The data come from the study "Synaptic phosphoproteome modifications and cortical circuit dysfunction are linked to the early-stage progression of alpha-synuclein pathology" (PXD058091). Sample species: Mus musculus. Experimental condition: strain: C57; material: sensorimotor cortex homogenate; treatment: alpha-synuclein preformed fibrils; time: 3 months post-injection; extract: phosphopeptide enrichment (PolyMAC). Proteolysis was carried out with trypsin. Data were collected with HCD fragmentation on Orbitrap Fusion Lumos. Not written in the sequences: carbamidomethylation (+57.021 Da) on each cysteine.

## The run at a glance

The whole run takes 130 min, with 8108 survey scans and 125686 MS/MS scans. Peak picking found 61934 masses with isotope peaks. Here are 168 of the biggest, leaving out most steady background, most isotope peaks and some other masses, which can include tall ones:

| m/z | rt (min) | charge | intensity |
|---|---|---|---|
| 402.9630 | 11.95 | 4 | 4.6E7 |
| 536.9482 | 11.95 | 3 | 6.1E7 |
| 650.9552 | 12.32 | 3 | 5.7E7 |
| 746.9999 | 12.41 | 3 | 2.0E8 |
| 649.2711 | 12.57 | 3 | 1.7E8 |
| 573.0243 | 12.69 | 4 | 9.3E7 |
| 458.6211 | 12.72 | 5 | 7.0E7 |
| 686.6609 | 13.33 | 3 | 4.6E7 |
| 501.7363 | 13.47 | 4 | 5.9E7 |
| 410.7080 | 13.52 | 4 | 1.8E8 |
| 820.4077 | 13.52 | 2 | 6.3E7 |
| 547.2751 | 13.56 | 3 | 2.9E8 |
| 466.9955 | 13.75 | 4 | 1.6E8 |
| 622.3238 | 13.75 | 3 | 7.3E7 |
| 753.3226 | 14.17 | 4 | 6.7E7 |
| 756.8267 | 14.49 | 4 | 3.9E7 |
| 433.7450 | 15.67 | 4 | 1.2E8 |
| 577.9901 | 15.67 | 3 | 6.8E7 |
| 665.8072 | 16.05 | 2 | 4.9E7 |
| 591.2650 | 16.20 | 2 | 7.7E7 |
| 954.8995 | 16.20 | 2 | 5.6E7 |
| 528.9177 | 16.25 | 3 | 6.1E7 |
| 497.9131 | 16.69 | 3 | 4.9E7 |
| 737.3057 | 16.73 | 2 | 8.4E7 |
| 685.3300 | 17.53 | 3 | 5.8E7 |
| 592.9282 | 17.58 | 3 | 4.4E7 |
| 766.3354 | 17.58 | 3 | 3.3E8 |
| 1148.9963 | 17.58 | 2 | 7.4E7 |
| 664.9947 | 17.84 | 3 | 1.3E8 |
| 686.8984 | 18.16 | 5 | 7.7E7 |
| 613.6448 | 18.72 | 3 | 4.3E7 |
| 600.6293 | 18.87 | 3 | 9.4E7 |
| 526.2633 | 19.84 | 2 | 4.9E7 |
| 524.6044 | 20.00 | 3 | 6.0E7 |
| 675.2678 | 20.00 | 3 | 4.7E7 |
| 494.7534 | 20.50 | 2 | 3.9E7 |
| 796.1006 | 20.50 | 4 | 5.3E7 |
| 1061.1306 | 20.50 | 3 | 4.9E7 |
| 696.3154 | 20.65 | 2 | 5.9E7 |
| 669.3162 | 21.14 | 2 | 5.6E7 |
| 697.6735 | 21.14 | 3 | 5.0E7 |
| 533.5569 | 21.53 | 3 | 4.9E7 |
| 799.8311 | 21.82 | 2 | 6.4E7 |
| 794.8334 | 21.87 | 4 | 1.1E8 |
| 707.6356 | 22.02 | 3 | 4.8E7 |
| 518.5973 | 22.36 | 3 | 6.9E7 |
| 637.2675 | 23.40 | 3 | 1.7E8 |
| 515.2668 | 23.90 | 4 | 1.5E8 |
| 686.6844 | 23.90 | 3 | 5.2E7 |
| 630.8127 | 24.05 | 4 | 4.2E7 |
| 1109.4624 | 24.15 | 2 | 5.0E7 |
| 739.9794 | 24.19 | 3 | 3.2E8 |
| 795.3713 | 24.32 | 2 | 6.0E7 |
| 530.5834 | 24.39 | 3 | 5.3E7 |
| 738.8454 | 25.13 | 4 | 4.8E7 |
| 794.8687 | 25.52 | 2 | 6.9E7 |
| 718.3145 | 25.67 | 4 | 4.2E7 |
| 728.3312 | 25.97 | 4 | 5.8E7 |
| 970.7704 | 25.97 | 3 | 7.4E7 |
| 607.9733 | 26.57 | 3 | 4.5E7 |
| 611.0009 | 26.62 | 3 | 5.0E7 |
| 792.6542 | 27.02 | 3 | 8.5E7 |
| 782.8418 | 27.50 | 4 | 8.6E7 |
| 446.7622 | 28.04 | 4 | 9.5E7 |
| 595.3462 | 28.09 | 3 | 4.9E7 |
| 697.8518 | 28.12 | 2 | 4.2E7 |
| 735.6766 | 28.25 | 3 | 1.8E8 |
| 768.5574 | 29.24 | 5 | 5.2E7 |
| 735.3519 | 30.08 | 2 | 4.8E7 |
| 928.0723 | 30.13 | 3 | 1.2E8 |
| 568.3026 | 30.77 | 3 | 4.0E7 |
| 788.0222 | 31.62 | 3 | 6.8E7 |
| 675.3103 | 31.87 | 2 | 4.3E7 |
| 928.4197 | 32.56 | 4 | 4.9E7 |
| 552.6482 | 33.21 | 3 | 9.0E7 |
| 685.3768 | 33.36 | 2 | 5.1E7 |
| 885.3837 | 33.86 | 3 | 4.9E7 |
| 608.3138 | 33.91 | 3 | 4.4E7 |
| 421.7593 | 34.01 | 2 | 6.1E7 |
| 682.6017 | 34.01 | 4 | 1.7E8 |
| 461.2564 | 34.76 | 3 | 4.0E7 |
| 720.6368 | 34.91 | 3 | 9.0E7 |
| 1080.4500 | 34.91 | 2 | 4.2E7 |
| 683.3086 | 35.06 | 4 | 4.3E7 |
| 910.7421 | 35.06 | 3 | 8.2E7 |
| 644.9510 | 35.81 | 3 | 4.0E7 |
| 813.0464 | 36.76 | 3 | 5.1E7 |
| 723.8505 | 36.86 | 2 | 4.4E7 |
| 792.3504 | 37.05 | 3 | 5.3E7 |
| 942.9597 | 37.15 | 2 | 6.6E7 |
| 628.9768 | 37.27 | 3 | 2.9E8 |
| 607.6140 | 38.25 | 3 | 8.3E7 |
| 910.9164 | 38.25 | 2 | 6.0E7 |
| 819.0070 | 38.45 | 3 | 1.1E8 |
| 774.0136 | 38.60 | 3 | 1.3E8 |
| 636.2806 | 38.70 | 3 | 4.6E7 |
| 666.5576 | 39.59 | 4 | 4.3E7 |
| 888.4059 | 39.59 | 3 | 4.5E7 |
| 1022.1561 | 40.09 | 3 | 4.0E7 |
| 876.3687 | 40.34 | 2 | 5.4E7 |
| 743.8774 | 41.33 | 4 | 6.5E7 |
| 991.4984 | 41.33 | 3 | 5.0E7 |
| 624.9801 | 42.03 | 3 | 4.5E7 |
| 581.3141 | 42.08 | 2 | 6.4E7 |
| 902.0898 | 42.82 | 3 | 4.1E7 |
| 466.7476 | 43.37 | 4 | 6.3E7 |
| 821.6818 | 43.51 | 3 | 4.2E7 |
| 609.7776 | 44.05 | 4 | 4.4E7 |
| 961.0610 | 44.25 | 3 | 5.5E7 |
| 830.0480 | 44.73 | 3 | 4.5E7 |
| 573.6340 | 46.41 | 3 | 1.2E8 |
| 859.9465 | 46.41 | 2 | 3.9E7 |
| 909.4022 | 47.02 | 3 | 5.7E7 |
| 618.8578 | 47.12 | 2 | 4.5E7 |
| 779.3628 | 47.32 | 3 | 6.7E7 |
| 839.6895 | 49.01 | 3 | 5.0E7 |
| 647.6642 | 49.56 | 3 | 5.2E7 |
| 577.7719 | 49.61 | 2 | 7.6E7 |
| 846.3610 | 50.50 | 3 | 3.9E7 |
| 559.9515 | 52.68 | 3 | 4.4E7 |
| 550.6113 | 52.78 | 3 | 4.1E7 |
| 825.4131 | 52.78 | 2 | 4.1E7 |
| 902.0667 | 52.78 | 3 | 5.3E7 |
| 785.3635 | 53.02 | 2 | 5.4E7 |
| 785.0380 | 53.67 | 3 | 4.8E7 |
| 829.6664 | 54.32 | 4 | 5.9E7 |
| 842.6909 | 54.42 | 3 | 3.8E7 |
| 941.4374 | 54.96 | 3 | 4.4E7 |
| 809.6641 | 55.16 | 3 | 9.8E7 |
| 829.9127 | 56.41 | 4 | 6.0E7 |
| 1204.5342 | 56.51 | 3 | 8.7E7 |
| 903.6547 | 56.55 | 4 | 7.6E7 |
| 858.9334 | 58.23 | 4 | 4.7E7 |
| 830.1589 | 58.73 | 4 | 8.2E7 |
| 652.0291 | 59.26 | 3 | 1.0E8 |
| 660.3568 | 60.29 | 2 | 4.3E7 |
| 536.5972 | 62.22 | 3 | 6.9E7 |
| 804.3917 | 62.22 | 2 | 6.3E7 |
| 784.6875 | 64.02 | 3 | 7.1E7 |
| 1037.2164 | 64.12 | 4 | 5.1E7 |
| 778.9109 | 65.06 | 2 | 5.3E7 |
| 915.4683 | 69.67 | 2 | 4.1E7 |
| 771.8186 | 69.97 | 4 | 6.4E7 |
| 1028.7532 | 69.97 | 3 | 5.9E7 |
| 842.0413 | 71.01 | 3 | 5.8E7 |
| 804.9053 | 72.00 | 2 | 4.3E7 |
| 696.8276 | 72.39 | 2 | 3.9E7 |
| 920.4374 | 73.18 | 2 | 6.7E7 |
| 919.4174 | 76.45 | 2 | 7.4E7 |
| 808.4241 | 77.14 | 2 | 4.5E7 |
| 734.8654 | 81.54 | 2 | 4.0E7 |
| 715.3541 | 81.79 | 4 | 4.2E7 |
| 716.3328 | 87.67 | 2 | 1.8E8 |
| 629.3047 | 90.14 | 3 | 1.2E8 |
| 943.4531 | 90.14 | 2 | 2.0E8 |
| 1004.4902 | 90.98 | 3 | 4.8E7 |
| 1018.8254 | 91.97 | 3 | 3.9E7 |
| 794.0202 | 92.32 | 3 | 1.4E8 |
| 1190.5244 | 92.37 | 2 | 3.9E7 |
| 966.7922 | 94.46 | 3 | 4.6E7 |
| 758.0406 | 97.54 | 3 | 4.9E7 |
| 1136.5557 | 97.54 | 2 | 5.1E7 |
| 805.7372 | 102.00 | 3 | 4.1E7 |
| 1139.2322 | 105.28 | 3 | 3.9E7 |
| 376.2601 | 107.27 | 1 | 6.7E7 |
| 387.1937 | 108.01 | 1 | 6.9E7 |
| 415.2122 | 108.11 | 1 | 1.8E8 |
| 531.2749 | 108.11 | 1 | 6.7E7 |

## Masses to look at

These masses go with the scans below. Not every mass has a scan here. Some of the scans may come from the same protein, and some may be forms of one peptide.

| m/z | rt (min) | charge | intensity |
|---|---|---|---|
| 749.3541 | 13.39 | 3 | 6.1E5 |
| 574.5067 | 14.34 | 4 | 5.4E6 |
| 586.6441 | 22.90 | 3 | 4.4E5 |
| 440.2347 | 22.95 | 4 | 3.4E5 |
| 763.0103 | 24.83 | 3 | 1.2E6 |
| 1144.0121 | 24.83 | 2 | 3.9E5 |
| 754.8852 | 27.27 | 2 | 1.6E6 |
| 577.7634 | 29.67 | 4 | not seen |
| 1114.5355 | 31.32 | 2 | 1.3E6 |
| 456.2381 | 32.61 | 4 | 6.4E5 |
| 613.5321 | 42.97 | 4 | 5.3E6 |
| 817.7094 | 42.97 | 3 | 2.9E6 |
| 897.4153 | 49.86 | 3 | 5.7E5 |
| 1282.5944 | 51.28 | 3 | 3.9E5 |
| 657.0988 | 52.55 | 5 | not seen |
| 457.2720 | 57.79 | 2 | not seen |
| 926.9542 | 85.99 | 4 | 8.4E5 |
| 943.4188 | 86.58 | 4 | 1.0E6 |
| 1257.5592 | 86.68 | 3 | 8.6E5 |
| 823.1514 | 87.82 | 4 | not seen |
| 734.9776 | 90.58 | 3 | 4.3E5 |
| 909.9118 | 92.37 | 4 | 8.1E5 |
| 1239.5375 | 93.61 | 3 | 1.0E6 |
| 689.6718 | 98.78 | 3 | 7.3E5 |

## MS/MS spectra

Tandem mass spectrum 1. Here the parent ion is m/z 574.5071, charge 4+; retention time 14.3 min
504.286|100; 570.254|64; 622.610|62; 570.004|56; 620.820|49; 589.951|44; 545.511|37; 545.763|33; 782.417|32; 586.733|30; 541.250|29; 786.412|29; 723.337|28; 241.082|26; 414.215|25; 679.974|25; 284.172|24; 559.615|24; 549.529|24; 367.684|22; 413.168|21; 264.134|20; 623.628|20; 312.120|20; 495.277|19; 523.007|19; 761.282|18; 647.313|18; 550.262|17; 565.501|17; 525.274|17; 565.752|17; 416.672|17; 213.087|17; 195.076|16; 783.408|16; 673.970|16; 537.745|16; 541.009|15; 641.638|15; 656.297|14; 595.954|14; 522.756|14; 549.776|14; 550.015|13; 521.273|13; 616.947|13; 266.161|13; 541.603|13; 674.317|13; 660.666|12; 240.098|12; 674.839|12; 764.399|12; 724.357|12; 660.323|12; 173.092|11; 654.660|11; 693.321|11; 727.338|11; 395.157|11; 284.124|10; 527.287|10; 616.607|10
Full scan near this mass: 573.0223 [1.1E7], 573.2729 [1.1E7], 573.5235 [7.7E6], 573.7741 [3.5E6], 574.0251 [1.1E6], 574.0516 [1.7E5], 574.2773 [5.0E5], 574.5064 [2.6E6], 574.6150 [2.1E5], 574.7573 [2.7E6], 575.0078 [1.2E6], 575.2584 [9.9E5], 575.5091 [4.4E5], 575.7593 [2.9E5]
Peptide call: QEATPRS[Phospho]PCT[Phospho]PKEQQLHK [low, 60%] / QEAT[Phospho]PRS[Phospho]PCTPKEQQLHK [very low, 20%] / QEAT[Phospho]PRSPCT[Phospho]PKEQQLHK [very low, 10%]
The fragments leave the site open.
Protein: Microtubule-associated protein 1A (Map1a, Q9QYR6)
Peak labels under the best match: y2 = 284.172; y6 = 782.417; y8²⁺ = 504.286; y11²⁺ = 723.337; y14³⁺ = 622.610; y15³⁺ = 656.297; y16³⁺ = 679.974; y2-H2O = 266.161; y6-H2O = 764.399; y8-H2O²⁺ = 495.277; b2-H2O = 240.098; b2-NH3 = 241.082; b3-NH3 = 312.120; b4-NH3 = 413.168; b7-H2O²⁺ = 416.672; prec-H3PO4⁴⁺ = 550.015; prec-H2O⁴⁺ = 570.004; prec-NH3⁴⁺ = 570.254; prec-H3PO4⁴⁺ M+1 = 550.262

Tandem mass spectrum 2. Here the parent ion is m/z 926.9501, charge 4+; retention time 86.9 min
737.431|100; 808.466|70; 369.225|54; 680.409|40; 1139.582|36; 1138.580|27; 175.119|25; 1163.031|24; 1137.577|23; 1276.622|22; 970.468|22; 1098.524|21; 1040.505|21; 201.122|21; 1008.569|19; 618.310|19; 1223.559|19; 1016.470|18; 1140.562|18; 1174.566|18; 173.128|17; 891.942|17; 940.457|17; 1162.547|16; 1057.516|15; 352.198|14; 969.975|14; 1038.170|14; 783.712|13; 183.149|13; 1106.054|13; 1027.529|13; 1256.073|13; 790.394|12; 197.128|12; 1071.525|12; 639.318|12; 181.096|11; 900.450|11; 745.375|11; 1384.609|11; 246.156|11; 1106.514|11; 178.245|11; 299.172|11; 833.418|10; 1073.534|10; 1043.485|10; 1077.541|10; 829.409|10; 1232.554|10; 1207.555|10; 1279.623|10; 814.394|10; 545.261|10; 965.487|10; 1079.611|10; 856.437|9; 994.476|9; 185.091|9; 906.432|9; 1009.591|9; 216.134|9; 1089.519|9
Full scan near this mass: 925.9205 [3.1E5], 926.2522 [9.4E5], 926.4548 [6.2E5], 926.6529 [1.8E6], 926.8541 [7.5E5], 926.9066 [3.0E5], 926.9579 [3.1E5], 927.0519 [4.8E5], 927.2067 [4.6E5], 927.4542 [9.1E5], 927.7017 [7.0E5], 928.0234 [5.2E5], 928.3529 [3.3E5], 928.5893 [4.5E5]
Peptide call: SAEKELSSAVS[Phospho]PPNLHSDTPTFSYASLAGPTIPPR [low, 60%] / SAEKELSS[Phospho]AVSPPNLHSDTPTFSYASLAGPTIPPR [very low, 15%] / SAEKELSSAVSPPNLHSDTPTFSY[Phospho]ASLAGPTIPPR [very low, 5%]
The fragments leave the site open.
Protein: Microtubule-associated protein 1A (Map1a, Q9QYR6), if the peptide is right
Peak labels under the best match: y1 = 175.119; y3 = 369.225; y6 = 680.409; y7 = 737.431; y8 = 808.466; y10 = 1008.569; y11 = 1079.611; y29³⁺ = 1016.470; b5 = 545.261; b7 = 745.375; y3-NH3 = 352.198; y21-NH3²⁺ = 1106.054; b8-H2O = 814.394; b11-H3PO4 = 1071.525; b23-NH3²⁺ = 1223.559

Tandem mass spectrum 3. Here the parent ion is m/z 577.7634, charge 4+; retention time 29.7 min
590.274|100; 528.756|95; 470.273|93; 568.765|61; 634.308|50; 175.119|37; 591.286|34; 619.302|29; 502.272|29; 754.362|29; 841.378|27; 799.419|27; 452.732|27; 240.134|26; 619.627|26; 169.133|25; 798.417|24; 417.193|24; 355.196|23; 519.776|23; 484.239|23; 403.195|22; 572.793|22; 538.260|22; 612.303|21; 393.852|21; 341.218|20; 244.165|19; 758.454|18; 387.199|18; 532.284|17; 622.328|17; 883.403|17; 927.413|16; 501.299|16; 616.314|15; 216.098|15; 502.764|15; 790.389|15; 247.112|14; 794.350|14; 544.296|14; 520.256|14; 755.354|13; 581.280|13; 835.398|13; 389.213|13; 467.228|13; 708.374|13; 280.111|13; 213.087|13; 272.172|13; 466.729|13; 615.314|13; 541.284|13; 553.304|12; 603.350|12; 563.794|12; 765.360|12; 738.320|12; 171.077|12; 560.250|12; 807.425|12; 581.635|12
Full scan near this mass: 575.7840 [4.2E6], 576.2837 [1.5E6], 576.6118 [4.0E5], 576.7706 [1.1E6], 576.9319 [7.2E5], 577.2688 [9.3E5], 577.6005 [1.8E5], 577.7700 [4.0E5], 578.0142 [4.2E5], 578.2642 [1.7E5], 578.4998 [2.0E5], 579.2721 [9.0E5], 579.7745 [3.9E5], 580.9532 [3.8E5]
Peptide call: VPSAPGQES[Phospho]PVPDTKST[Phospho]PPTR [moderate, 65%] / VPSAPGQES[Phospho]PVPDTKS[Phospho]TPPTR [very low, 10%] / VPS[Phospho]APGQESPVPDTKST[Phospho]PPTR [very low, 10%]
The fragments leave the site open.
Protein: Microtubule-associated protein 1A (Map1a, Q9QYR6)
Peak labels under the best match: y1 = 175.119; y4 = 470.273; y6 = 738.320; y8²⁺ = 484.239; y10²⁺ = 590.274; y10³⁺ = 393.852; b4 = 355.196; y5-H3PO4 = 553.304; y10-H3PO4²⁺ = 541.284; b9-H3PO4 = 835.398; a2 = 169.133; internal PSAPGQ = 538.260

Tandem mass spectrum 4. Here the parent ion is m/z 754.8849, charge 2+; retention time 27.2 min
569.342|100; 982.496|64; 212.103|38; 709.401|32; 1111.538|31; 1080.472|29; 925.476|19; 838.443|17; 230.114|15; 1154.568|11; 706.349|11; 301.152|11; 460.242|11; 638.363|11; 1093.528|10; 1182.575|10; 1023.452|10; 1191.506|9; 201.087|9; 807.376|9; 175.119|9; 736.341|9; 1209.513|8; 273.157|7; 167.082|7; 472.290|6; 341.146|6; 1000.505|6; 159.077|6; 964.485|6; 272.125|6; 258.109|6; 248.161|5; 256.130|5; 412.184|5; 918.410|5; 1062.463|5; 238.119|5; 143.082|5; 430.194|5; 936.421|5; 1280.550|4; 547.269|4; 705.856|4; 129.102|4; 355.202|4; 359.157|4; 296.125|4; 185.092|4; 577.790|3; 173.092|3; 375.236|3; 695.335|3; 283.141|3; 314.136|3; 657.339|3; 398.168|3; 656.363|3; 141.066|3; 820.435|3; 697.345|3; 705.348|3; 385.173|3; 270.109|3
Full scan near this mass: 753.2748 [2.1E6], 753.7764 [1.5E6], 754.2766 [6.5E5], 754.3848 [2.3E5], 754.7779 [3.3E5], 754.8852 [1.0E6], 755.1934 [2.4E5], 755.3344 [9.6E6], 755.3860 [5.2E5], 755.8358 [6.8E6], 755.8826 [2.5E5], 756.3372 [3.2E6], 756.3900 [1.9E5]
Peptide call: VPSAPGQESPVPDTK [high, 90%]
Protein: Microtubule-associated protein 1A (Map1a, Q9QYR6)
Peak labels: y2 = 248.161; y4 = 460.242; y6 = 656.363; y9 = 1000.505; y11 = 1154.568; y11²⁺ = 577.790; y14²⁺ = 705.348; b4 = 355.202; y1-H2O = 129.102; y9-H2O = 982.496; y14²⁺ M+1 = 705.856

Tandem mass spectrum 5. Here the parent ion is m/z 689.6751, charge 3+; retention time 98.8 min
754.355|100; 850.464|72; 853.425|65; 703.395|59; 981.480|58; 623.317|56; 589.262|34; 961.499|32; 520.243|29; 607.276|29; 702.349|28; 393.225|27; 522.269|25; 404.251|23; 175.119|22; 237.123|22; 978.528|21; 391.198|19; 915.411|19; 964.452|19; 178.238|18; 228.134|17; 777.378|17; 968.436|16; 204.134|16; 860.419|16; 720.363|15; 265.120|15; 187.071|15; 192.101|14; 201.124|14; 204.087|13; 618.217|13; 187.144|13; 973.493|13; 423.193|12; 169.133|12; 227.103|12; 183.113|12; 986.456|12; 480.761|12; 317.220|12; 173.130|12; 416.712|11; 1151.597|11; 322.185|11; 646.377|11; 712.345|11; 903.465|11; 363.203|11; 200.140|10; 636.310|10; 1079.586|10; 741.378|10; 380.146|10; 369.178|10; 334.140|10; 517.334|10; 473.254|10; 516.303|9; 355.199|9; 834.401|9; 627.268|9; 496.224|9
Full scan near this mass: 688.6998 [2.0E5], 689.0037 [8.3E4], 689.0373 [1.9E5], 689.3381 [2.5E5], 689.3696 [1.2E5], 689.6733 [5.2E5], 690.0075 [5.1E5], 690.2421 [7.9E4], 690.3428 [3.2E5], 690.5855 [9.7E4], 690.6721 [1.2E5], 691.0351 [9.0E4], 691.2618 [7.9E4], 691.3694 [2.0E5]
Peptide call: [Gln->pyro-Glu]-QLS[Phospho]PESLGTLQFGELSLGK [very high, 98%]
Protein: Microtubule-associated protein 1A (Map1a, Q9QYR6)
Peak labels: y2 = 204.134; y3 = 317.220; y4 = 404.251; y5 = 517.334; y6 = 646.377; y7 = 703.395; y8 = 850.464; y9 = 978.528; b5 = 618.217; y9-NH3 = 961.499; y9-H2O²⁺ = 480.761; b4-H3PO4 = 391.198; b5-H3PO4 = 520.243; b6-H3PO4 = 607.276; b7-H3PO4 = 720.363; b8-H3PO4 = 777.378; internal FGE = 334.140
Probably mixed in: YTSALTYDAVQVMTEAFR (3+, m/z 689.34): y1 = 175.119; b2 = 265.120; y2 = 322.185; y3 = 393.225; y4 = 522.269; y5 = 623.317; y6 = 754.355; y7 = 853.425; b8 = 915.411; y8 = 981.480

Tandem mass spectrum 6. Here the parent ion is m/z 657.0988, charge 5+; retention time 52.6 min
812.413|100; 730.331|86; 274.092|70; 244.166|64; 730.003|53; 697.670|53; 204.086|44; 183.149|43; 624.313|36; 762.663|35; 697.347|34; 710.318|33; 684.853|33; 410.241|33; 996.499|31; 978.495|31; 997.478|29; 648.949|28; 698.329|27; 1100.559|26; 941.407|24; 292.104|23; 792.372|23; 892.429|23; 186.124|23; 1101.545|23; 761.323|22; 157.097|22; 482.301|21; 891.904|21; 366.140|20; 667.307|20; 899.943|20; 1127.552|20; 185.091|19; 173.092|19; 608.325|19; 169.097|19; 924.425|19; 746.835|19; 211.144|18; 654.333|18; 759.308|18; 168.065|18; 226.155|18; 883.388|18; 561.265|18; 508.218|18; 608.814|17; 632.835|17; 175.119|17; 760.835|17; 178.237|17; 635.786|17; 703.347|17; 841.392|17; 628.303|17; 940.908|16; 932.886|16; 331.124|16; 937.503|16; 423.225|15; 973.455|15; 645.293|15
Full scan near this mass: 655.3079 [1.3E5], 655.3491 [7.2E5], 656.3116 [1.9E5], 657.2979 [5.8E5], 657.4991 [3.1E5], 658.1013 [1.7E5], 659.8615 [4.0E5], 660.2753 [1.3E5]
Peptide call: APISLSQDPSPPLN[Deamidated]GSTTS[Phospho]CGPDRRTPS[Phospho]PK [high, 85%]
Protein: Microtubule-associated protein 1A (Map1a, Q9QYR6)
Peak labels: y2 = 244.166; y4 = 508.218; y12²⁺ = 759.308; y20³⁺ = 762.663; b2 = 169.097; b5 = 482.301; b8 = 812.413; b10 = 996.499; y2-H2O = 226.155; y3-H3PO4²⁺ = 157.097; y4-H3PO4 = 410.241; y12-H3PO4²⁺ = 710.318; y13-H3PO4²⁺ = 760.835; y16-H3PO4²⁺ = 883.388; y17-H3PO4²⁺ = 940.908; b9-NH3 = 892.429; b10-H2O = 978.495; internal SQD = 331.124; internal PPLN[Deamidated] = 423.225; y17-H3PO4²⁺ M+1 = 941.407

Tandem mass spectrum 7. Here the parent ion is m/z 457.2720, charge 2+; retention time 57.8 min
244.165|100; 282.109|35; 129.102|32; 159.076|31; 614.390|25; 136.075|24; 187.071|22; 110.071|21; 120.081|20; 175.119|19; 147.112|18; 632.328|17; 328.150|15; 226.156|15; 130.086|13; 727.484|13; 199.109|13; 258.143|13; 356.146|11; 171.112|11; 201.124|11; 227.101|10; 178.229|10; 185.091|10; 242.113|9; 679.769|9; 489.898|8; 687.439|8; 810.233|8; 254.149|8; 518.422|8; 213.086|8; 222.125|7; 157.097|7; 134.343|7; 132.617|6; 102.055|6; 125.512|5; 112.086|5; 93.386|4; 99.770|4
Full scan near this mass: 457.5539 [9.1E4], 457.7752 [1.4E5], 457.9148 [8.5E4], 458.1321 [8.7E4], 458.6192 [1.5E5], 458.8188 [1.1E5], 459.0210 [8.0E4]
Peptide call: DALSAVLPK [moderate, 75%]
Protein: cGMP-dependent 3',5'-cyclic phosphodiesterase (Pde2a, Q922S4), if the peptide is right
Peak labels: y1 = 147.112; y2 = 244.165; y6 = 614.390; y7 = 727.484; b2 = 187.071; y1-H2O = 129.102; y1-NH3 = 130.086; y2-H2O = 226.156; a2 = 159.076; internal SAV = 258.143

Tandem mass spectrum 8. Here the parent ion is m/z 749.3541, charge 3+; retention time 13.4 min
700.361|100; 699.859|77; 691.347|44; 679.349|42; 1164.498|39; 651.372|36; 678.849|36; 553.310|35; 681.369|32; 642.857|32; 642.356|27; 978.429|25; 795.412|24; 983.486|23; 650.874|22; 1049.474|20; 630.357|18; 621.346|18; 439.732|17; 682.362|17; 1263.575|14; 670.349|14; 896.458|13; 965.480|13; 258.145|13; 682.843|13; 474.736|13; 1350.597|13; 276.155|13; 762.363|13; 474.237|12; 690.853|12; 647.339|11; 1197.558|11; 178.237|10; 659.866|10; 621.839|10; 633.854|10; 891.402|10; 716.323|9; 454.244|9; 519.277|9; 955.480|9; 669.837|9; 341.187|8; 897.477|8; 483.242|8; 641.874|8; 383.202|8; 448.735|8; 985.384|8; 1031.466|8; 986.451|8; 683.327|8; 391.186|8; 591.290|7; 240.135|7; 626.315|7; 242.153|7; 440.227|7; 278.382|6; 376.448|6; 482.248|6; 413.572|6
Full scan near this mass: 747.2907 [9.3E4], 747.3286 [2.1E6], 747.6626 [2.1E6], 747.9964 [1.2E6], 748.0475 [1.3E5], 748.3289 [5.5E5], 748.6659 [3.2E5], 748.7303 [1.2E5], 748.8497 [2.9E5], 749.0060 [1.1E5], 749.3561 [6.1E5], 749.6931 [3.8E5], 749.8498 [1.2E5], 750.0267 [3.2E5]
Peptide call: RPEAVQNTSVDASEDQKDEK [very high, 99%]
Protein: cGMP-dependent 3',5'-cyclic phosphodiesterase (Pde2a, Q922S4)
Peak labels: y2 = 276.155; y3 = 391.186; y4 = 519.277; y5 = 647.339; y6 = 762.363; y7 = 891.402; y8 = 978.429; y9 = 1049.474; y10 = 1164.498; y11 = 1263.575; y12 = 1350.597; b3 = 383.202; b4 = 454.244; b5 = 553.310; b6 = 681.369; b6²⁺ = 341.187; b7 = 795.412; b8 = 896.458; b8²⁺ = 448.735; b9 = 983.486; y2-H2O = 258.145; y9-H2O = 1031.466; b8-H2O²⁺ = 439.732; b8-NH3²⁺ = 440.227; b9-H2O = 965.480; b9-H2O²⁺ = 483.242

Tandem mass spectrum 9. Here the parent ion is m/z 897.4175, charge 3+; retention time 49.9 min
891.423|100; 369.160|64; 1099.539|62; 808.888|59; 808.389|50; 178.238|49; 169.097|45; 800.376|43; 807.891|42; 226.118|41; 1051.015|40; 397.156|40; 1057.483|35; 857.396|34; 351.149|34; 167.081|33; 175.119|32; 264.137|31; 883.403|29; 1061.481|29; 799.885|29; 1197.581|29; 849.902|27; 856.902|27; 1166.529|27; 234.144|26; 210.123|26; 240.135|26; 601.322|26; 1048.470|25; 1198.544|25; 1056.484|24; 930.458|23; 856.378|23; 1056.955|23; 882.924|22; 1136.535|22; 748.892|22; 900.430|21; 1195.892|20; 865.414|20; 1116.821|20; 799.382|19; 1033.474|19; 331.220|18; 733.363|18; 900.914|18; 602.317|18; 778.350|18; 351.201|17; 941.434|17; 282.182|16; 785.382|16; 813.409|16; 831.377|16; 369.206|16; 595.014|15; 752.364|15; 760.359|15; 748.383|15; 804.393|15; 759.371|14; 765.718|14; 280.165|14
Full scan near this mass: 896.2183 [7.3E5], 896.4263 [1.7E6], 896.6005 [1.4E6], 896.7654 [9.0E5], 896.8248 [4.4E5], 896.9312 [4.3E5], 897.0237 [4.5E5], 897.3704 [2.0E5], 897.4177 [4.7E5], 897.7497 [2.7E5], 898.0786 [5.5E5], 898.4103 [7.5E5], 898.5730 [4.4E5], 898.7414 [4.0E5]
Peptide call: APISLSQDPS[Phospho]PPLNGSTTSCGPDRR [moderate, 65%] / APISLS[Phospho]QDPSPPLNGSTTSCGPDRR [very low, 15%] / APIS[Phospho]LSQDPSPPLNGSTTSCGPDRR [very low, 10%]
The fragments leave the site open.
Protein: Microtubule-associated protein 1A (Map1a, Q9QYR6)
Peak labels under the best match: y1 = 175.119; y2 = 331.220; y6 = 760.359; y14²⁺ = 759.371; y15²⁺ = 807.891; b2 = 169.097; b3 = 282.182; b4 = 369.206; y15-NH3²⁺ = 799.382; b4-H2O = 351.201; prec-H2O³⁺ = 891.423; y15-NH3²⁺ M+1 = 799.885; y15²⁺ M+1 = 808.389; y15²⁺ M+2 = 808.888

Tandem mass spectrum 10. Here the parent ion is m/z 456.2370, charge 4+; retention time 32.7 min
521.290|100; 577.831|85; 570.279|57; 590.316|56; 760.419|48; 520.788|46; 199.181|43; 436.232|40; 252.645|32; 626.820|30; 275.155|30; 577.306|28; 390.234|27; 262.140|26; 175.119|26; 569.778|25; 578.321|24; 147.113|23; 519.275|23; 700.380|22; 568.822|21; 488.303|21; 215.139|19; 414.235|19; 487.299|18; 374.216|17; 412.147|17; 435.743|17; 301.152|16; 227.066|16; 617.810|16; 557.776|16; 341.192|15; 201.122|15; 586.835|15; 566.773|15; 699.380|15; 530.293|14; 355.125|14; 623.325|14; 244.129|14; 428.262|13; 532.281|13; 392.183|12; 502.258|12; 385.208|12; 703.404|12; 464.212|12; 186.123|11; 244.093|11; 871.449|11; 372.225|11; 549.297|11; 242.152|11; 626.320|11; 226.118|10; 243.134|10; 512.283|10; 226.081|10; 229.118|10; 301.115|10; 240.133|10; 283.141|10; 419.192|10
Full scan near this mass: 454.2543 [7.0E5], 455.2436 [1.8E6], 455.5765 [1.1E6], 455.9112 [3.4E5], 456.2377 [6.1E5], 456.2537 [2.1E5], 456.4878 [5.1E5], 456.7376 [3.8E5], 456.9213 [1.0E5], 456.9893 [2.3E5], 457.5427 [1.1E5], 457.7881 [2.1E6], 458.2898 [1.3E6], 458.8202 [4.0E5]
Peptide call: GKDLYLEDQGLAEKDK [very high, 99%]
Protein: Microtubule-associated protein 1A (Map1a, Q9QYR6)
Peak labels: y1 = 147.113; y2 = 262.140; y3 = 390.234; y4 = 519.275; y5 = 590.316; y6 = 703.404; y7 = 760.419; y9²⁺ = 502.258; y10²⁺ = 566.773; y11²⁺ = 623.325; b2 = 186.123; b3 = 301.152; b4 = 414.235; b5 = 577.306; y2-H2O = 244.129; y3-H2O = 372.225; y8-NH3 = 871.449; y8-H2O²⁺ = 435.743; y8-NH3²⁺ = 436.232; y10-H2O²⁺ = 557.776; b3-H2O = 283.141; internal GLA = 242.152; internal DQG = 301.115; internal DLY = 392.183

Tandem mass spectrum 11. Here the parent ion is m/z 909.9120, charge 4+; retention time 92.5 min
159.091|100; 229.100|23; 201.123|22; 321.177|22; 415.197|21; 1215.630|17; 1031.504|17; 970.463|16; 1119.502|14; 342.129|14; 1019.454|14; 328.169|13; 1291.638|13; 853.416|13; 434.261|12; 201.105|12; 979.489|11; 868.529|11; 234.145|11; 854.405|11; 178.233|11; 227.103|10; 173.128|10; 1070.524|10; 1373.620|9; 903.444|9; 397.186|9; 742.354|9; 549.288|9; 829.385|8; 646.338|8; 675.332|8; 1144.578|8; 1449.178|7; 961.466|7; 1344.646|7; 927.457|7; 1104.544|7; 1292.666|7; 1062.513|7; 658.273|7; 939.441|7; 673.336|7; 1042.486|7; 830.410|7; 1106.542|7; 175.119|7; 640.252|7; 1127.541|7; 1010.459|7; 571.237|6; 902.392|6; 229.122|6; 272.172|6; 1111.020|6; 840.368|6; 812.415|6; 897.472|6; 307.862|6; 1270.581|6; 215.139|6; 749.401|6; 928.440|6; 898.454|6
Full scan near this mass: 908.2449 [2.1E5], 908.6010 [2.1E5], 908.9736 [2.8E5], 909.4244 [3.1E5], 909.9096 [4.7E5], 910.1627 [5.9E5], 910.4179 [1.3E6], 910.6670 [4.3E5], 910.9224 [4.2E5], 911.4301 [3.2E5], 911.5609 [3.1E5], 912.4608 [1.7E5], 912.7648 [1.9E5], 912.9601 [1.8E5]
Peptide call: DLWPMVSPEDTQSLSFSEES[Phospho]PSKETSLDISSK [moderate, 65%] / DLWPMVSPEDTQSLSFS[Phospho]EESPSKETSLDISSK [very low, 25%]
The fragments leave the site open.
Protein: Microtubule-associated protein 1A (Map1a, Q9QYR6)
Peak labels under the best match: y2 = 234.145; y3 = 321.177; y4 = 434.261; y5 = 549.288; y7 = 749.401; y9 = 979.489; y12²⁺ = 646.338; y16²⁺ = 902.392; y18²⁺ = 1019.454; y20²⁺ = 1119.502; b2 = 229.122; b3 = 415.197; b6 = 742.354; b7 = 829.385; y9-H2O = 961.466; y16-H3PO4²⁺ = 853.416; y18-H3PO4²⁺ = 970.463; y18-H2O²⁺ = 1010.459; y20-H3PO4²⁺ = 1070.524; b3-H2O = 397.186; a2 = 201.123; internal PM-CO = 201.105; internal PE = 227.103; internal PM = 229.100; internal PMV = 328.169; internal PED = 342.129; internal PEDTQ = 571.237; imm. W = 159.091

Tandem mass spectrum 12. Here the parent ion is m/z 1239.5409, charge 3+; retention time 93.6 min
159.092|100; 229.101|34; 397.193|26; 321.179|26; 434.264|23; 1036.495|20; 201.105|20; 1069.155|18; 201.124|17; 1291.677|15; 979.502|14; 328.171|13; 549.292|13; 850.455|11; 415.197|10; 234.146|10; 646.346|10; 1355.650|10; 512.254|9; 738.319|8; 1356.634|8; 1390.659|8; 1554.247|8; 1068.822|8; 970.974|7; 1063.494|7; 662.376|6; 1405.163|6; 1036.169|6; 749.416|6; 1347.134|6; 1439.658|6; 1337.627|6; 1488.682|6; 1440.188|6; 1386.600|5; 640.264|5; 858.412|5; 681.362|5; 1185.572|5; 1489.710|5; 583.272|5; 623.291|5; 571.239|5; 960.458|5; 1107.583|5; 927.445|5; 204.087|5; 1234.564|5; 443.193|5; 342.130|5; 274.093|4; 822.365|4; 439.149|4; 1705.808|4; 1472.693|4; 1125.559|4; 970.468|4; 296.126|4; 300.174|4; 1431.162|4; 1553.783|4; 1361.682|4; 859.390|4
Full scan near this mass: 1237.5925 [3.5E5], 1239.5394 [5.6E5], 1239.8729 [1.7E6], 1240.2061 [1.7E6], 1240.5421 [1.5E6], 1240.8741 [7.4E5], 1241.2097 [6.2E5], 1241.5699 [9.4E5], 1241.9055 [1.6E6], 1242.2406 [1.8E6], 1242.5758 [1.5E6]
Peptide call: DLWPMVS[Phospho]PEDTQSLSFSEES[Phospho]PSKETSLDISSK [low, 55%] / DLWPMVS[Phospho]PEDTQSLSFS[Phospho]EESPSKETSLDISSK [very low, 20%] / DLWPMVS[Phospho]PEDTQSLS[Phospho]FSEESPSKETSLDISSK [very low, 10%]
The fragments leave the site open.
Protein: Microtubule-associated protein 1A (Map1a, Q9QYR6)
Peak labels under the best match: y2 = 234.146; y3 = 321.179; y4 = 434.264; y5 = 549.292; y6 = 662.376; y7 = 749.416; y8 = 850.455; y9 = 979.502; y12 = 1291.677; y12²⁺ = 646.346; b3 = 415.197; b4 = 512.254; y18-H3PO4²⁺ = 970.468; y25-H3PO4²⁺ = 1355.650; y27-H3PO4²⁺ = 1488.682; b3-H2O = 397.193; a2 = 201.124; internal PM-CO = 201.105; internal PM = 229.101; internal LW = 300.174; internal PMV = 328.171; internal PED = 342.130; internal PEDTQ = 571.239; imm. W = 159.092; y18-H3PO4²⁺ M+1 = 970.974

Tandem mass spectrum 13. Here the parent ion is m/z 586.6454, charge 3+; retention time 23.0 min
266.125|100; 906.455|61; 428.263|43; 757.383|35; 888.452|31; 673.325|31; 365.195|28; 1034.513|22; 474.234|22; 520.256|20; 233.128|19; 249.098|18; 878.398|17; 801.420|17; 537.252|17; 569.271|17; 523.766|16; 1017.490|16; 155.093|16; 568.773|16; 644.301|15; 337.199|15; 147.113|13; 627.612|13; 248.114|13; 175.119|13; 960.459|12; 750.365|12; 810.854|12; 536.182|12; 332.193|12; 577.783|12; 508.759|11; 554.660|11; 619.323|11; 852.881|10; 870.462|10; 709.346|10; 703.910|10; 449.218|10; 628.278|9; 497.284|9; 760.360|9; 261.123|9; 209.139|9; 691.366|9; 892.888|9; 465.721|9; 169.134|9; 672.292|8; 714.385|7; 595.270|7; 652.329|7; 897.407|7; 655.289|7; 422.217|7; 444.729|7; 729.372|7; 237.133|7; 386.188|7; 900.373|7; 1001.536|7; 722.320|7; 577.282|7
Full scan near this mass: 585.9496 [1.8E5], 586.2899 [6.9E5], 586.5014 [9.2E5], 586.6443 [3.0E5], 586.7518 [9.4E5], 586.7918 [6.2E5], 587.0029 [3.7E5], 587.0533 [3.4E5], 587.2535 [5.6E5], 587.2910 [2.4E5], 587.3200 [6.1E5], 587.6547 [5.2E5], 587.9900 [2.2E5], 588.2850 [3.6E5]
Peptide call: SSRPDTLLSSEQRPGK [high, 90%]
Protein: Microtubule-associated protein 1A (Map1a, Q9QYR6)
Peak labels: y1 = 147.113; y6 = 714.385; y7 = 801.420; y8 = 888.452; y8²⁺ = 444.729; y9 = 1001.536; b6 = 644.301; b7 = 757.383; b8 = 870.462; b13²⁺ = 729.372

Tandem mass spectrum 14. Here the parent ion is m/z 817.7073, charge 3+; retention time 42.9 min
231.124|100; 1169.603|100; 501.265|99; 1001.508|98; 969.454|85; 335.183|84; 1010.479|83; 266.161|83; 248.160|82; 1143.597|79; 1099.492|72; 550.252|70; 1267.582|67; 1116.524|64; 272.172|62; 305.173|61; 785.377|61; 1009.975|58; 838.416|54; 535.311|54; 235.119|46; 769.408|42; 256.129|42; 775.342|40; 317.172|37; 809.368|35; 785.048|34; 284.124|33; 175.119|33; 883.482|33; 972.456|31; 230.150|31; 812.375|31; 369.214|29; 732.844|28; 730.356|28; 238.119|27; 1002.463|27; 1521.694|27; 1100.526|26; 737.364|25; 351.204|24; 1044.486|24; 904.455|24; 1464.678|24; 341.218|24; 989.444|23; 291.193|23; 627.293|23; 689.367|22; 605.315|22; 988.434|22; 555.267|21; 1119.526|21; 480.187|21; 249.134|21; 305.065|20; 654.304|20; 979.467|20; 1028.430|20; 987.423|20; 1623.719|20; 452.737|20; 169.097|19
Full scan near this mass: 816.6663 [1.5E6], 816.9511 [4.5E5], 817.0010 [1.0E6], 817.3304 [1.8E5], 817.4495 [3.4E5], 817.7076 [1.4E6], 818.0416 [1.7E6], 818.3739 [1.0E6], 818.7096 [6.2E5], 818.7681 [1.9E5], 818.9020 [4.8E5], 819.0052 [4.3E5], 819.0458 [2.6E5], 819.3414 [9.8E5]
Peptide call: KHS[Phospho]PGEITGPGGHFMTSDSSLTK [very high, 99%]
Protein: Microtubule-associated protein 1A (Map1a, Q9QYR6)
Peak labels: y2 = 248.160; y5 = 535.311; y7 = 737.364; y8 = 838.416; y9 = 969.454; y10 = 1116.524; y11²⁺ = 627.293; y14 = 1464.678; y14²⁺ = 732.844; y15 = 1521.694; y20²⁺ = 1009.975; b2 = 266.161; b9 = 987.423; y2-H2O = 230.150; y10-NH3 = 1099.492; y10-NH3²⁺ = 550.252; y21-H3PO4²⁺ = 1044.486; b2-NH3 = 249.134; b3-H3PO4 = 335.183; prec-H3PO4³⁺ = 785.048; internal TGP-H2O = 238.119; internal TGP = 256.129; internal PGE = 284.124; internal ITGP = 369.214; prec-H3PO4³⁺ M+1 = 785.377; b9 M+1 = 988.434; b9 M+2 = 989.444; y20²⁺ M+1 = 1010.479

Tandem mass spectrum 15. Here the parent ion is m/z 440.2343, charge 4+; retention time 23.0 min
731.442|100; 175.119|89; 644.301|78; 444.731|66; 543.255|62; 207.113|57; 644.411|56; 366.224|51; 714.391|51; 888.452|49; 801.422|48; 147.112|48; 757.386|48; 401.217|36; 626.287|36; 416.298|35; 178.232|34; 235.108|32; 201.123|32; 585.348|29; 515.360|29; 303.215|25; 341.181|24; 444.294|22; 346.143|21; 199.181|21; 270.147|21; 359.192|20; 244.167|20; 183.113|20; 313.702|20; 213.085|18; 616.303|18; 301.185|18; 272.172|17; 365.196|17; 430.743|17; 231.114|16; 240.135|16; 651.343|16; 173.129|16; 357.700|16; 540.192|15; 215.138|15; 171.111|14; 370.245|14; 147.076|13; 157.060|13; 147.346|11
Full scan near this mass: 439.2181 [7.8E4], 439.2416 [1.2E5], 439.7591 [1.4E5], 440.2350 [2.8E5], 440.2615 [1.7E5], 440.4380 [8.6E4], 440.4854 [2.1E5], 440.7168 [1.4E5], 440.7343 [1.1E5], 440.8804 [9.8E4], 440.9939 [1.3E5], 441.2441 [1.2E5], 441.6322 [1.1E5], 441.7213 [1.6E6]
The same neutral mass as scan 13, at another charge and at about the same time. Shared peaks include scan 13's b6, b7, y1, y6, y7, y8 and y8²⁺.
Peptide call: SSRPDTLLSSEQRPGK [very high, 99%]
Protein: Microtubule-associated protein 1A (Map1a, Q9QYR6)
Peak labels: y1 = 147.112; y3 = 301.185; y5 = 585.348; y6 = 714.391; y6²⁺ = 357.700; y7 = 801.422; y7²⁺ = 401.217; y8 = 888.452; y8²⁺ = 444.731; b5 = 543.255; b6 = 644.301; b7 = 757.386; b2-H2O = 157.060; b6-H2O = 626.287; a2 = 147.076; a6 = 616.303

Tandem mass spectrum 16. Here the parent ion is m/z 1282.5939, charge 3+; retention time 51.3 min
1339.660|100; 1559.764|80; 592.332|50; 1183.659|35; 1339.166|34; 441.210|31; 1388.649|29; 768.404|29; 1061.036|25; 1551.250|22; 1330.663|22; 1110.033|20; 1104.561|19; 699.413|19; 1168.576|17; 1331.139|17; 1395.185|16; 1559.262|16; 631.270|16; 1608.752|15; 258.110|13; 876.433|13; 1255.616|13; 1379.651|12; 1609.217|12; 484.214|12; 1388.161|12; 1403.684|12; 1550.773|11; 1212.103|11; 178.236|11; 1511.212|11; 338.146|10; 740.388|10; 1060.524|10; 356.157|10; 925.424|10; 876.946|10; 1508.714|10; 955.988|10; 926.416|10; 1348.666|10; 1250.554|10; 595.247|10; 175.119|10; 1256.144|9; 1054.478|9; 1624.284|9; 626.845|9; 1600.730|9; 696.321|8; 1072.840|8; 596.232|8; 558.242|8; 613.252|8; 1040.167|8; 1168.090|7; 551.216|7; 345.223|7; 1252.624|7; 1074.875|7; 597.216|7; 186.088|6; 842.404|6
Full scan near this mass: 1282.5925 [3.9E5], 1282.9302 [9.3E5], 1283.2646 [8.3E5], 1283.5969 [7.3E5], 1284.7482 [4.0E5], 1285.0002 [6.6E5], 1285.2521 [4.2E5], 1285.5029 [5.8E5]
Peptide call: ANSTQEPSQQPASSGASPLSASEGPES[Phospho]PGSSRPSVAGLR [high, 90%]
Protein: PDZ and LIM domain protein 5 (Pdlim5, Q8CI51)
Peak labels: y1 = 175.119; y3 = 345.223; y7 = 699.413; y12 = 1183.659; y12²⁺ = 592.332; y18²⁺ = 925.424; y29²⁺ = 1388.161; b2 = 186.088; b6 = 631.270; y13-H3PO4²⁺ = 626.845; y16-H3PO4²⁺ = 768.404; y18-H3PO4²⁺ = 876.433; y25-H3PO4²⁺ = 1168.090; y29-H3PO4²⁺ = 1339.166; y29-NH3²⁺ = 1379.651; y33-H3PO4²⁺ = 1559.262; b4-H2O = 356.157; b5-H2O = 484.214; b6-H2O = 613.252; internal PSQQ = 441.210; y29-H3PO4²⁺ M+1 = 1339.660

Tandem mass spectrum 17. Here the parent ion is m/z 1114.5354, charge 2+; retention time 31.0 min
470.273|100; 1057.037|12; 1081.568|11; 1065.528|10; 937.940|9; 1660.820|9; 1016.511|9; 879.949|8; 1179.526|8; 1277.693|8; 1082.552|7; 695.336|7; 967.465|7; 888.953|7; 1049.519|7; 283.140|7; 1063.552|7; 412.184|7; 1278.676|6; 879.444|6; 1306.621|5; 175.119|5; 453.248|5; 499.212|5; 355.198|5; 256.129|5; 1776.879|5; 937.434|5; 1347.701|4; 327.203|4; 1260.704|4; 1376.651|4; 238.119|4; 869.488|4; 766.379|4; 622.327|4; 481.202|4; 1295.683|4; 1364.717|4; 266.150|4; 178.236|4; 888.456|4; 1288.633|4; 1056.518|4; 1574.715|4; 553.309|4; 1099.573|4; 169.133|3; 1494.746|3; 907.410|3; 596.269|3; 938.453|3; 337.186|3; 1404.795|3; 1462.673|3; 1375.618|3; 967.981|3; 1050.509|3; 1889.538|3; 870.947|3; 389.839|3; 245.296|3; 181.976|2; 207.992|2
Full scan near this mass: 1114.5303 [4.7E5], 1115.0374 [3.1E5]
Compared with scan 4, this peptide measures about 719.30 Da heavier. Shared peaks include scan 4's b4. Moved by the same mass, divided by the ion's charge: that scan's y2 to 967.465 (y8 here), y4 to 1179.526 (y10 here), y11²⁺ to 937.434 (y17²⁺ here).
Peptide call: VPSAPGQESPVPDTKST[Phospho]PPTR [moderate, 80%]
Protein: Microtubule-associated protein 1A (Map1a, Q9QYR6), if the peptide is right
Peak labels: y1 = 175.119; y4 = 470.273; y8 = 967.465; y10 = 1179.526; y13 = 1462.673; y17²⁺ = 937.434; b4 = 355.198; b8 = 766.379; b11 = 1049.519; y4-NH3 = 453.248; y5-H3PO4 = 553.309; y8-H3PO4 = 869.488; y10-H3PO4 = 1081.568; y12-H3PO4 = 1277.693; y13-H3PO4 = 1364.717; y14-NH3 = 1574.715; y17-H3PO4²⁺ = 888.456; b3-H2O = 266.150; b4-H2O = 337.186; b17-H3PO4 = 1660.820; b18-H3PO4²⁺ = 879.444; a2 = 169.133; a4 = 327.203; prec-H3PO4²⁺ = 1065.528; internal PSA-H2O = 238.119; internal PSA = 256.129; internal PGQ = 283.140; internal PGQE = 412.184; internal PGQES = 499.212; internal PGQESP = 596.269; b18-H3PO4²⁺ M+1 = 879.949; y17-H3PO4²⁺ M+1 = 888.953; y17²⁺ M+1 = 937.940

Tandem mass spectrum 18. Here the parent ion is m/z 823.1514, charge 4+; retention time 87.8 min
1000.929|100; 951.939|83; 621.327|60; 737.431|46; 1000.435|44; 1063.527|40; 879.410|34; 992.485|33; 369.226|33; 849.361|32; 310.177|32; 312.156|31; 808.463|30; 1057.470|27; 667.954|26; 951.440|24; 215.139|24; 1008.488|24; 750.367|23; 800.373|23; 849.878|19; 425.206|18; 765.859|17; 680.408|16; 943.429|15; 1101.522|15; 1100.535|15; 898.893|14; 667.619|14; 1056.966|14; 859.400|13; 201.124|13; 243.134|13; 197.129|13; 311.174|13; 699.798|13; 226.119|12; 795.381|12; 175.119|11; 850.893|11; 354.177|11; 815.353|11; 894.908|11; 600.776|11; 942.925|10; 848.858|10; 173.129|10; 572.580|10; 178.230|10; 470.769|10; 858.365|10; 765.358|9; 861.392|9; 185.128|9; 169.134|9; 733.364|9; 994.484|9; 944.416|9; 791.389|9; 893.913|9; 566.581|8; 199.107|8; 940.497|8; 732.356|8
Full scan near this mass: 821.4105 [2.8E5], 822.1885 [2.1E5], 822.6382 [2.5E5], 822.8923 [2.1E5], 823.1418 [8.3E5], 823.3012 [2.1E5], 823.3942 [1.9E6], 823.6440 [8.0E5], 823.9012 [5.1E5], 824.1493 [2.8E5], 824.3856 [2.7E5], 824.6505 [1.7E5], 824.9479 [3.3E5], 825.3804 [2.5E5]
Peptide call: VT[Phospho]QREHSNEHVTESVADLLALEEPVDYK at M+1 [high, 90%]
Protein: Sodium-dependent neutral amino acid transporter SLC6A17 (Slc6a17, Q8BJI1)
Peak labels: y2 = 310.177; y3 = 425.206; y5 = 621.327; y6 = 750.367; y7 = 879.410; y8 = 992.485; y9 = 1063.527; b16²⁺ = 942.925; b17²⁺ = 1000.435; b18²⁺ = 1056.966; y6-H2O = 732.356; y7-H2O = 861.392; b3-H3PO4 = 311.174; b6-H3PO4 = 733.364; b10-H3PO4²⁺ = 600.776; b13-H3PO4²⁺ = 765.358; b14-H2O²⁺ = 848.858; b14-NH3²⁺ = 849.361; b15-NH3²⁺ = 898.893; b16-H3PO4²⁺ = 893.913; b17-H3PO4²⁺ = 951.440; internal PVD = 312.156; b13-H3PO4²⁺ M+1 = 765.859; b16²⁺ M+1 = 943.429; b17-H3PO4²⁺ M+1 = 951.939; b17²⁺ M+1 = 1000.929; b18²⁺ M+1 = 1057.470

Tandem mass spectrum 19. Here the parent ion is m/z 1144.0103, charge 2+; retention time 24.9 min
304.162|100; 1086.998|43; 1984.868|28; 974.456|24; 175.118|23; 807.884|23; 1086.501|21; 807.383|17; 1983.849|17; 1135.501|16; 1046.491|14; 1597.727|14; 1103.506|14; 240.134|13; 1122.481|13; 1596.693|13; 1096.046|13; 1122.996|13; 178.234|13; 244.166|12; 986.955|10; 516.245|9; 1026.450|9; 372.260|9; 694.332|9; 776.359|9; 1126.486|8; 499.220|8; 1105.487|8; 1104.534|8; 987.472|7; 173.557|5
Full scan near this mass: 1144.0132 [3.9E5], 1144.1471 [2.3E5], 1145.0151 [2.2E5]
Peptide call: DAEQTEPEQREPTPYPDER [very high, 99%]
Protein: Microtubule-associated protein 1A (Map1a, Q9QYR6)
Peak labels: y1 = 175.118; y2 = 304.162; y4 = 516.245; y6 = 776.359; y8 = 974.456; y9 = 1103.506; y11²⁺ = 694.332; y13²⁺ = 807.383; y18²⁺ = 1086.501; b17 = 1983.849; y4-NH3 = 499.220; prec-NH3²⁺ = 1135.501; y13²⁺ M+1 = 807.884; y18²⁺ M+1 = 1086.998; b17 M+1 = 1984.868

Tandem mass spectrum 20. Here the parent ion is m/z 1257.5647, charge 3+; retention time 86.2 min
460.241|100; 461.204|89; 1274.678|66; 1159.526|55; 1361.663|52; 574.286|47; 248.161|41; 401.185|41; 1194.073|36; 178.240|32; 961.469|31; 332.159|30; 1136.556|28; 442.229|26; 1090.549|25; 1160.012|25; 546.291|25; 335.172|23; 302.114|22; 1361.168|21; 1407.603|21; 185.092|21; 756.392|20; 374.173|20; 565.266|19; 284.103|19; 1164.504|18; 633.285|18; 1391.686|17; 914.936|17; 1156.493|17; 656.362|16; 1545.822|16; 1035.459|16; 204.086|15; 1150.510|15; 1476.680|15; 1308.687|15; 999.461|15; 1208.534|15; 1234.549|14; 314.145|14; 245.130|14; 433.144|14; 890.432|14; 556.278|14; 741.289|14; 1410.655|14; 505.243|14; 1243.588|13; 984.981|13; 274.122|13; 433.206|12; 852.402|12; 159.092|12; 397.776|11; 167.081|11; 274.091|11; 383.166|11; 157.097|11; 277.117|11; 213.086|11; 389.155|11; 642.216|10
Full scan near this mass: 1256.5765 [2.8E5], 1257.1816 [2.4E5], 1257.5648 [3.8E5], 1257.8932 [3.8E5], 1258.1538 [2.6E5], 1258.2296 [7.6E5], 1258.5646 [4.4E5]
Relative to scan 4, this peptide measures about 2261.92 Da heavier. Shared peaks include that scan's y2, y4 and y6.
Peptide call: SPFEIIS[Phospho]PPAS[Phospho]PPEMTGQRVPSAPGQES[Phospho]PVPDTK [high, 85%]
Protein: Microtubule-associated protein 1A (Map1a, Q9QYR6)
Peak labels: y2 = 248.161; y4 = 460.241; y6 = 656.362; y11 = 1234.549; b2 = 185.092; b3 = 332.159; b4 = 461.204; b5 = 574.286; y4-H2O = 442.229; y11-H3PO4 = 1136.556; y14-H3PO4 = 1391.686; y23-H3PO4²⁺ = 1194.073; b2-H2O = 167.081; b3-H2O = 314.145; b5-H2O = 556.278; b7-H3PO4 = 756.392; a2 = 157.097; a4 = 433.206; a5 = 546.291; internal PFE = 374.173

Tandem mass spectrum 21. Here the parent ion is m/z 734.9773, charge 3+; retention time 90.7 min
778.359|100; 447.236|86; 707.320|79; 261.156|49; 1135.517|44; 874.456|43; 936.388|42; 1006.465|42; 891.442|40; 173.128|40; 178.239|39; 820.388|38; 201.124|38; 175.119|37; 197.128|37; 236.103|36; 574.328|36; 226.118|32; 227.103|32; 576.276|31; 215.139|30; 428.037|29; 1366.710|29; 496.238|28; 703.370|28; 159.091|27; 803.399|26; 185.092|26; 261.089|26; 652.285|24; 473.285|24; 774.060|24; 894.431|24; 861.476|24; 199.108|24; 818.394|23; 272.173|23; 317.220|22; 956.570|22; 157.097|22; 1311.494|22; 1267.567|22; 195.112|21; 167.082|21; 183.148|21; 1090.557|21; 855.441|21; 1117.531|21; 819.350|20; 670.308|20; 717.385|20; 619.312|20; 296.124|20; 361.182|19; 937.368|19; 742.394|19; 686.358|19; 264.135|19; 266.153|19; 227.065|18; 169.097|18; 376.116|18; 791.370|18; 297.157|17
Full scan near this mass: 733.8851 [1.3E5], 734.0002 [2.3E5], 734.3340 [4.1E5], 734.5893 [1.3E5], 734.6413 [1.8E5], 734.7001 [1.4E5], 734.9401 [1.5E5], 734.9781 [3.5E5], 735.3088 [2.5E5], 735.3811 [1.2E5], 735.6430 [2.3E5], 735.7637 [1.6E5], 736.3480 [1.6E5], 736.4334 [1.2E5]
Peptide call: S[Phospho]PESLSSPAMEDLAMEWGGK at M+1 [low, 60%] / SPESLSS[Phospho]PAMEDLAMEWGGK at M+1 [very low, 20%] / SPESLS[Phospho]SPAMEDLAMEWGGK at M+1 [very low, 10%] / SPES[Phospho]LSSPAMEDLAMEWGGK at M+1 [very low, 5%]
The fragments leave the site open.
Protein: Microtubule-associated protein 1A (Map1a, Q9QYR6)
Peak labels under the best match: y3 = 261.156; y4 = 447.236; y5 = 576.276; y6 = 707.320; y7 = 778.359; y8 = 891.442; y9 = 1006.465; y10 = 1135.517; b9 = 936.388; b12 = 1311.494; b2-H3PO4 = 167.082; b3-H3PO4 = 296.124; b5-H3PO4 = 496.238; b7-H3PO4 = 670.308; internal MED = 376.116; imm. W = 159.091

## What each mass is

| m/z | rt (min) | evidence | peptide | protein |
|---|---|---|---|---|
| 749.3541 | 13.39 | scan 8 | RPEAVQNTSVDASEDQKDEK | Pde2a |
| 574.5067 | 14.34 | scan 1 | QEATPRS[Phospho]PCT[Phospho]PKEQQLHK (site uncertain) | Map1a |
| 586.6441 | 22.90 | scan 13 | SSRPDTLLSSEQRPGK | Map1a |
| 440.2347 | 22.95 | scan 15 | SSRPDTLLSSEQRPGK | Map1a |
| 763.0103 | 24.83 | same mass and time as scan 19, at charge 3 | DAEQTEPEQREPTPYPDER | Map1a |
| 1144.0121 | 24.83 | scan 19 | DAEQTEPEQREPTPYPDER | Map1a |
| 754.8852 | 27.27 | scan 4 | VPSAPGQESPVPDTK | Map1a |
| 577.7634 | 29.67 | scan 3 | VPSAPGQES[Phospho]PVPDTKST[Phospho]PPTR (site uncertain) | Map1a |
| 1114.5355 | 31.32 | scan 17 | VPSAPGQESPVPDTKST[Phospho]PPTR (uncertain) | Map1a, if the peptide is right |
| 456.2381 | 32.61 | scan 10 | GKDLYLEDQGLAEKDK | Map1a |
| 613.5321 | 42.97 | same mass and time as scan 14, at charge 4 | KHS[Phospho]PGEITGPGGHFMTSDSSLTK | Map1a |
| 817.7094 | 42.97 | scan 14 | KHS[Phospho]PGEITGPGGHFMTSDSSLTK | Map1a |
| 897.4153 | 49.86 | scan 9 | APISLSQDPS[Phospho]PPLNGSTTSCGPDRR (site uncertain) | Map1a |
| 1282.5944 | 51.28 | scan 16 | ANSTQEPSQQPASSGASPLSASEGPES[Phospho]PGSSRPSVAGLR | Pdlim5 |
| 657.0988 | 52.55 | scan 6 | APISLSQDPSPPLN[Deamidated]GSTTS[Phospho]CGPDRRTPS[Phospho]PK | Map1a |
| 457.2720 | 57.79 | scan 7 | DALSAVLPK (uncertain) | Pde2a, if the peptide is right |
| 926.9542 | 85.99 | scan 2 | SAEKELSSAVS[Phospho]PPNLHSDTPTFSYASLAGPTIPPR (uncertain) | Map1a, if the peptide is right |
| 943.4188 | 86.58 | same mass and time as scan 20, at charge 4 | SPFEIIS[Phospho]PPAS[Phospho]PPEMTGQRVPSAPGQES[Phospho]PVPDTK | Map1a |
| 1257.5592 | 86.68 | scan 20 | SPFEIIS[Phospho]PPAS[Phospho]PPEMTGQRVPSAPGQES[Phospho]PVPDTK | Map1a |
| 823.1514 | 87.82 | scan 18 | VT[Phospho]QREHSNEHVTESVADLLALEEPVDYK at M+1 | Slc6a17 |
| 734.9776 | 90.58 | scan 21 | S[Phospho]PESLSSPAMEDLAMEWGGK at M+1 (site uncertain) | Map1a |
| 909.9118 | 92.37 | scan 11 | DLWPMVSPEDTQSLSFSEES[Phospho]PSKETSLDISSK (site uncertain) | Map1a |
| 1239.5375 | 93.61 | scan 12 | DLWPMVS[Phospho]PEDTQSLSFSEES[Phospho]PSKETSLDISSK (site uncertain) | Map1a |
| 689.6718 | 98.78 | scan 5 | [Gln->pyro-Glu]-QLS[Phospho]PESLGTLQFGELSLGK | Map1a |

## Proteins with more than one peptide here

- Scans 1, 3, 4, 5, 6, 9, 10, 11, 12, 13, 14, 15, 19, 20 and 21: 13 peptides of Microtubule-associated protein 1A (Map1a, Q9QYR6). These scans cover residues 1153-1221, 1287-1329, 1417-1432, 1762-1801, 1916-1934, 2039-2068 and 2378-2393 of its 2776 residues. Scans 2 and 17 may belong here too.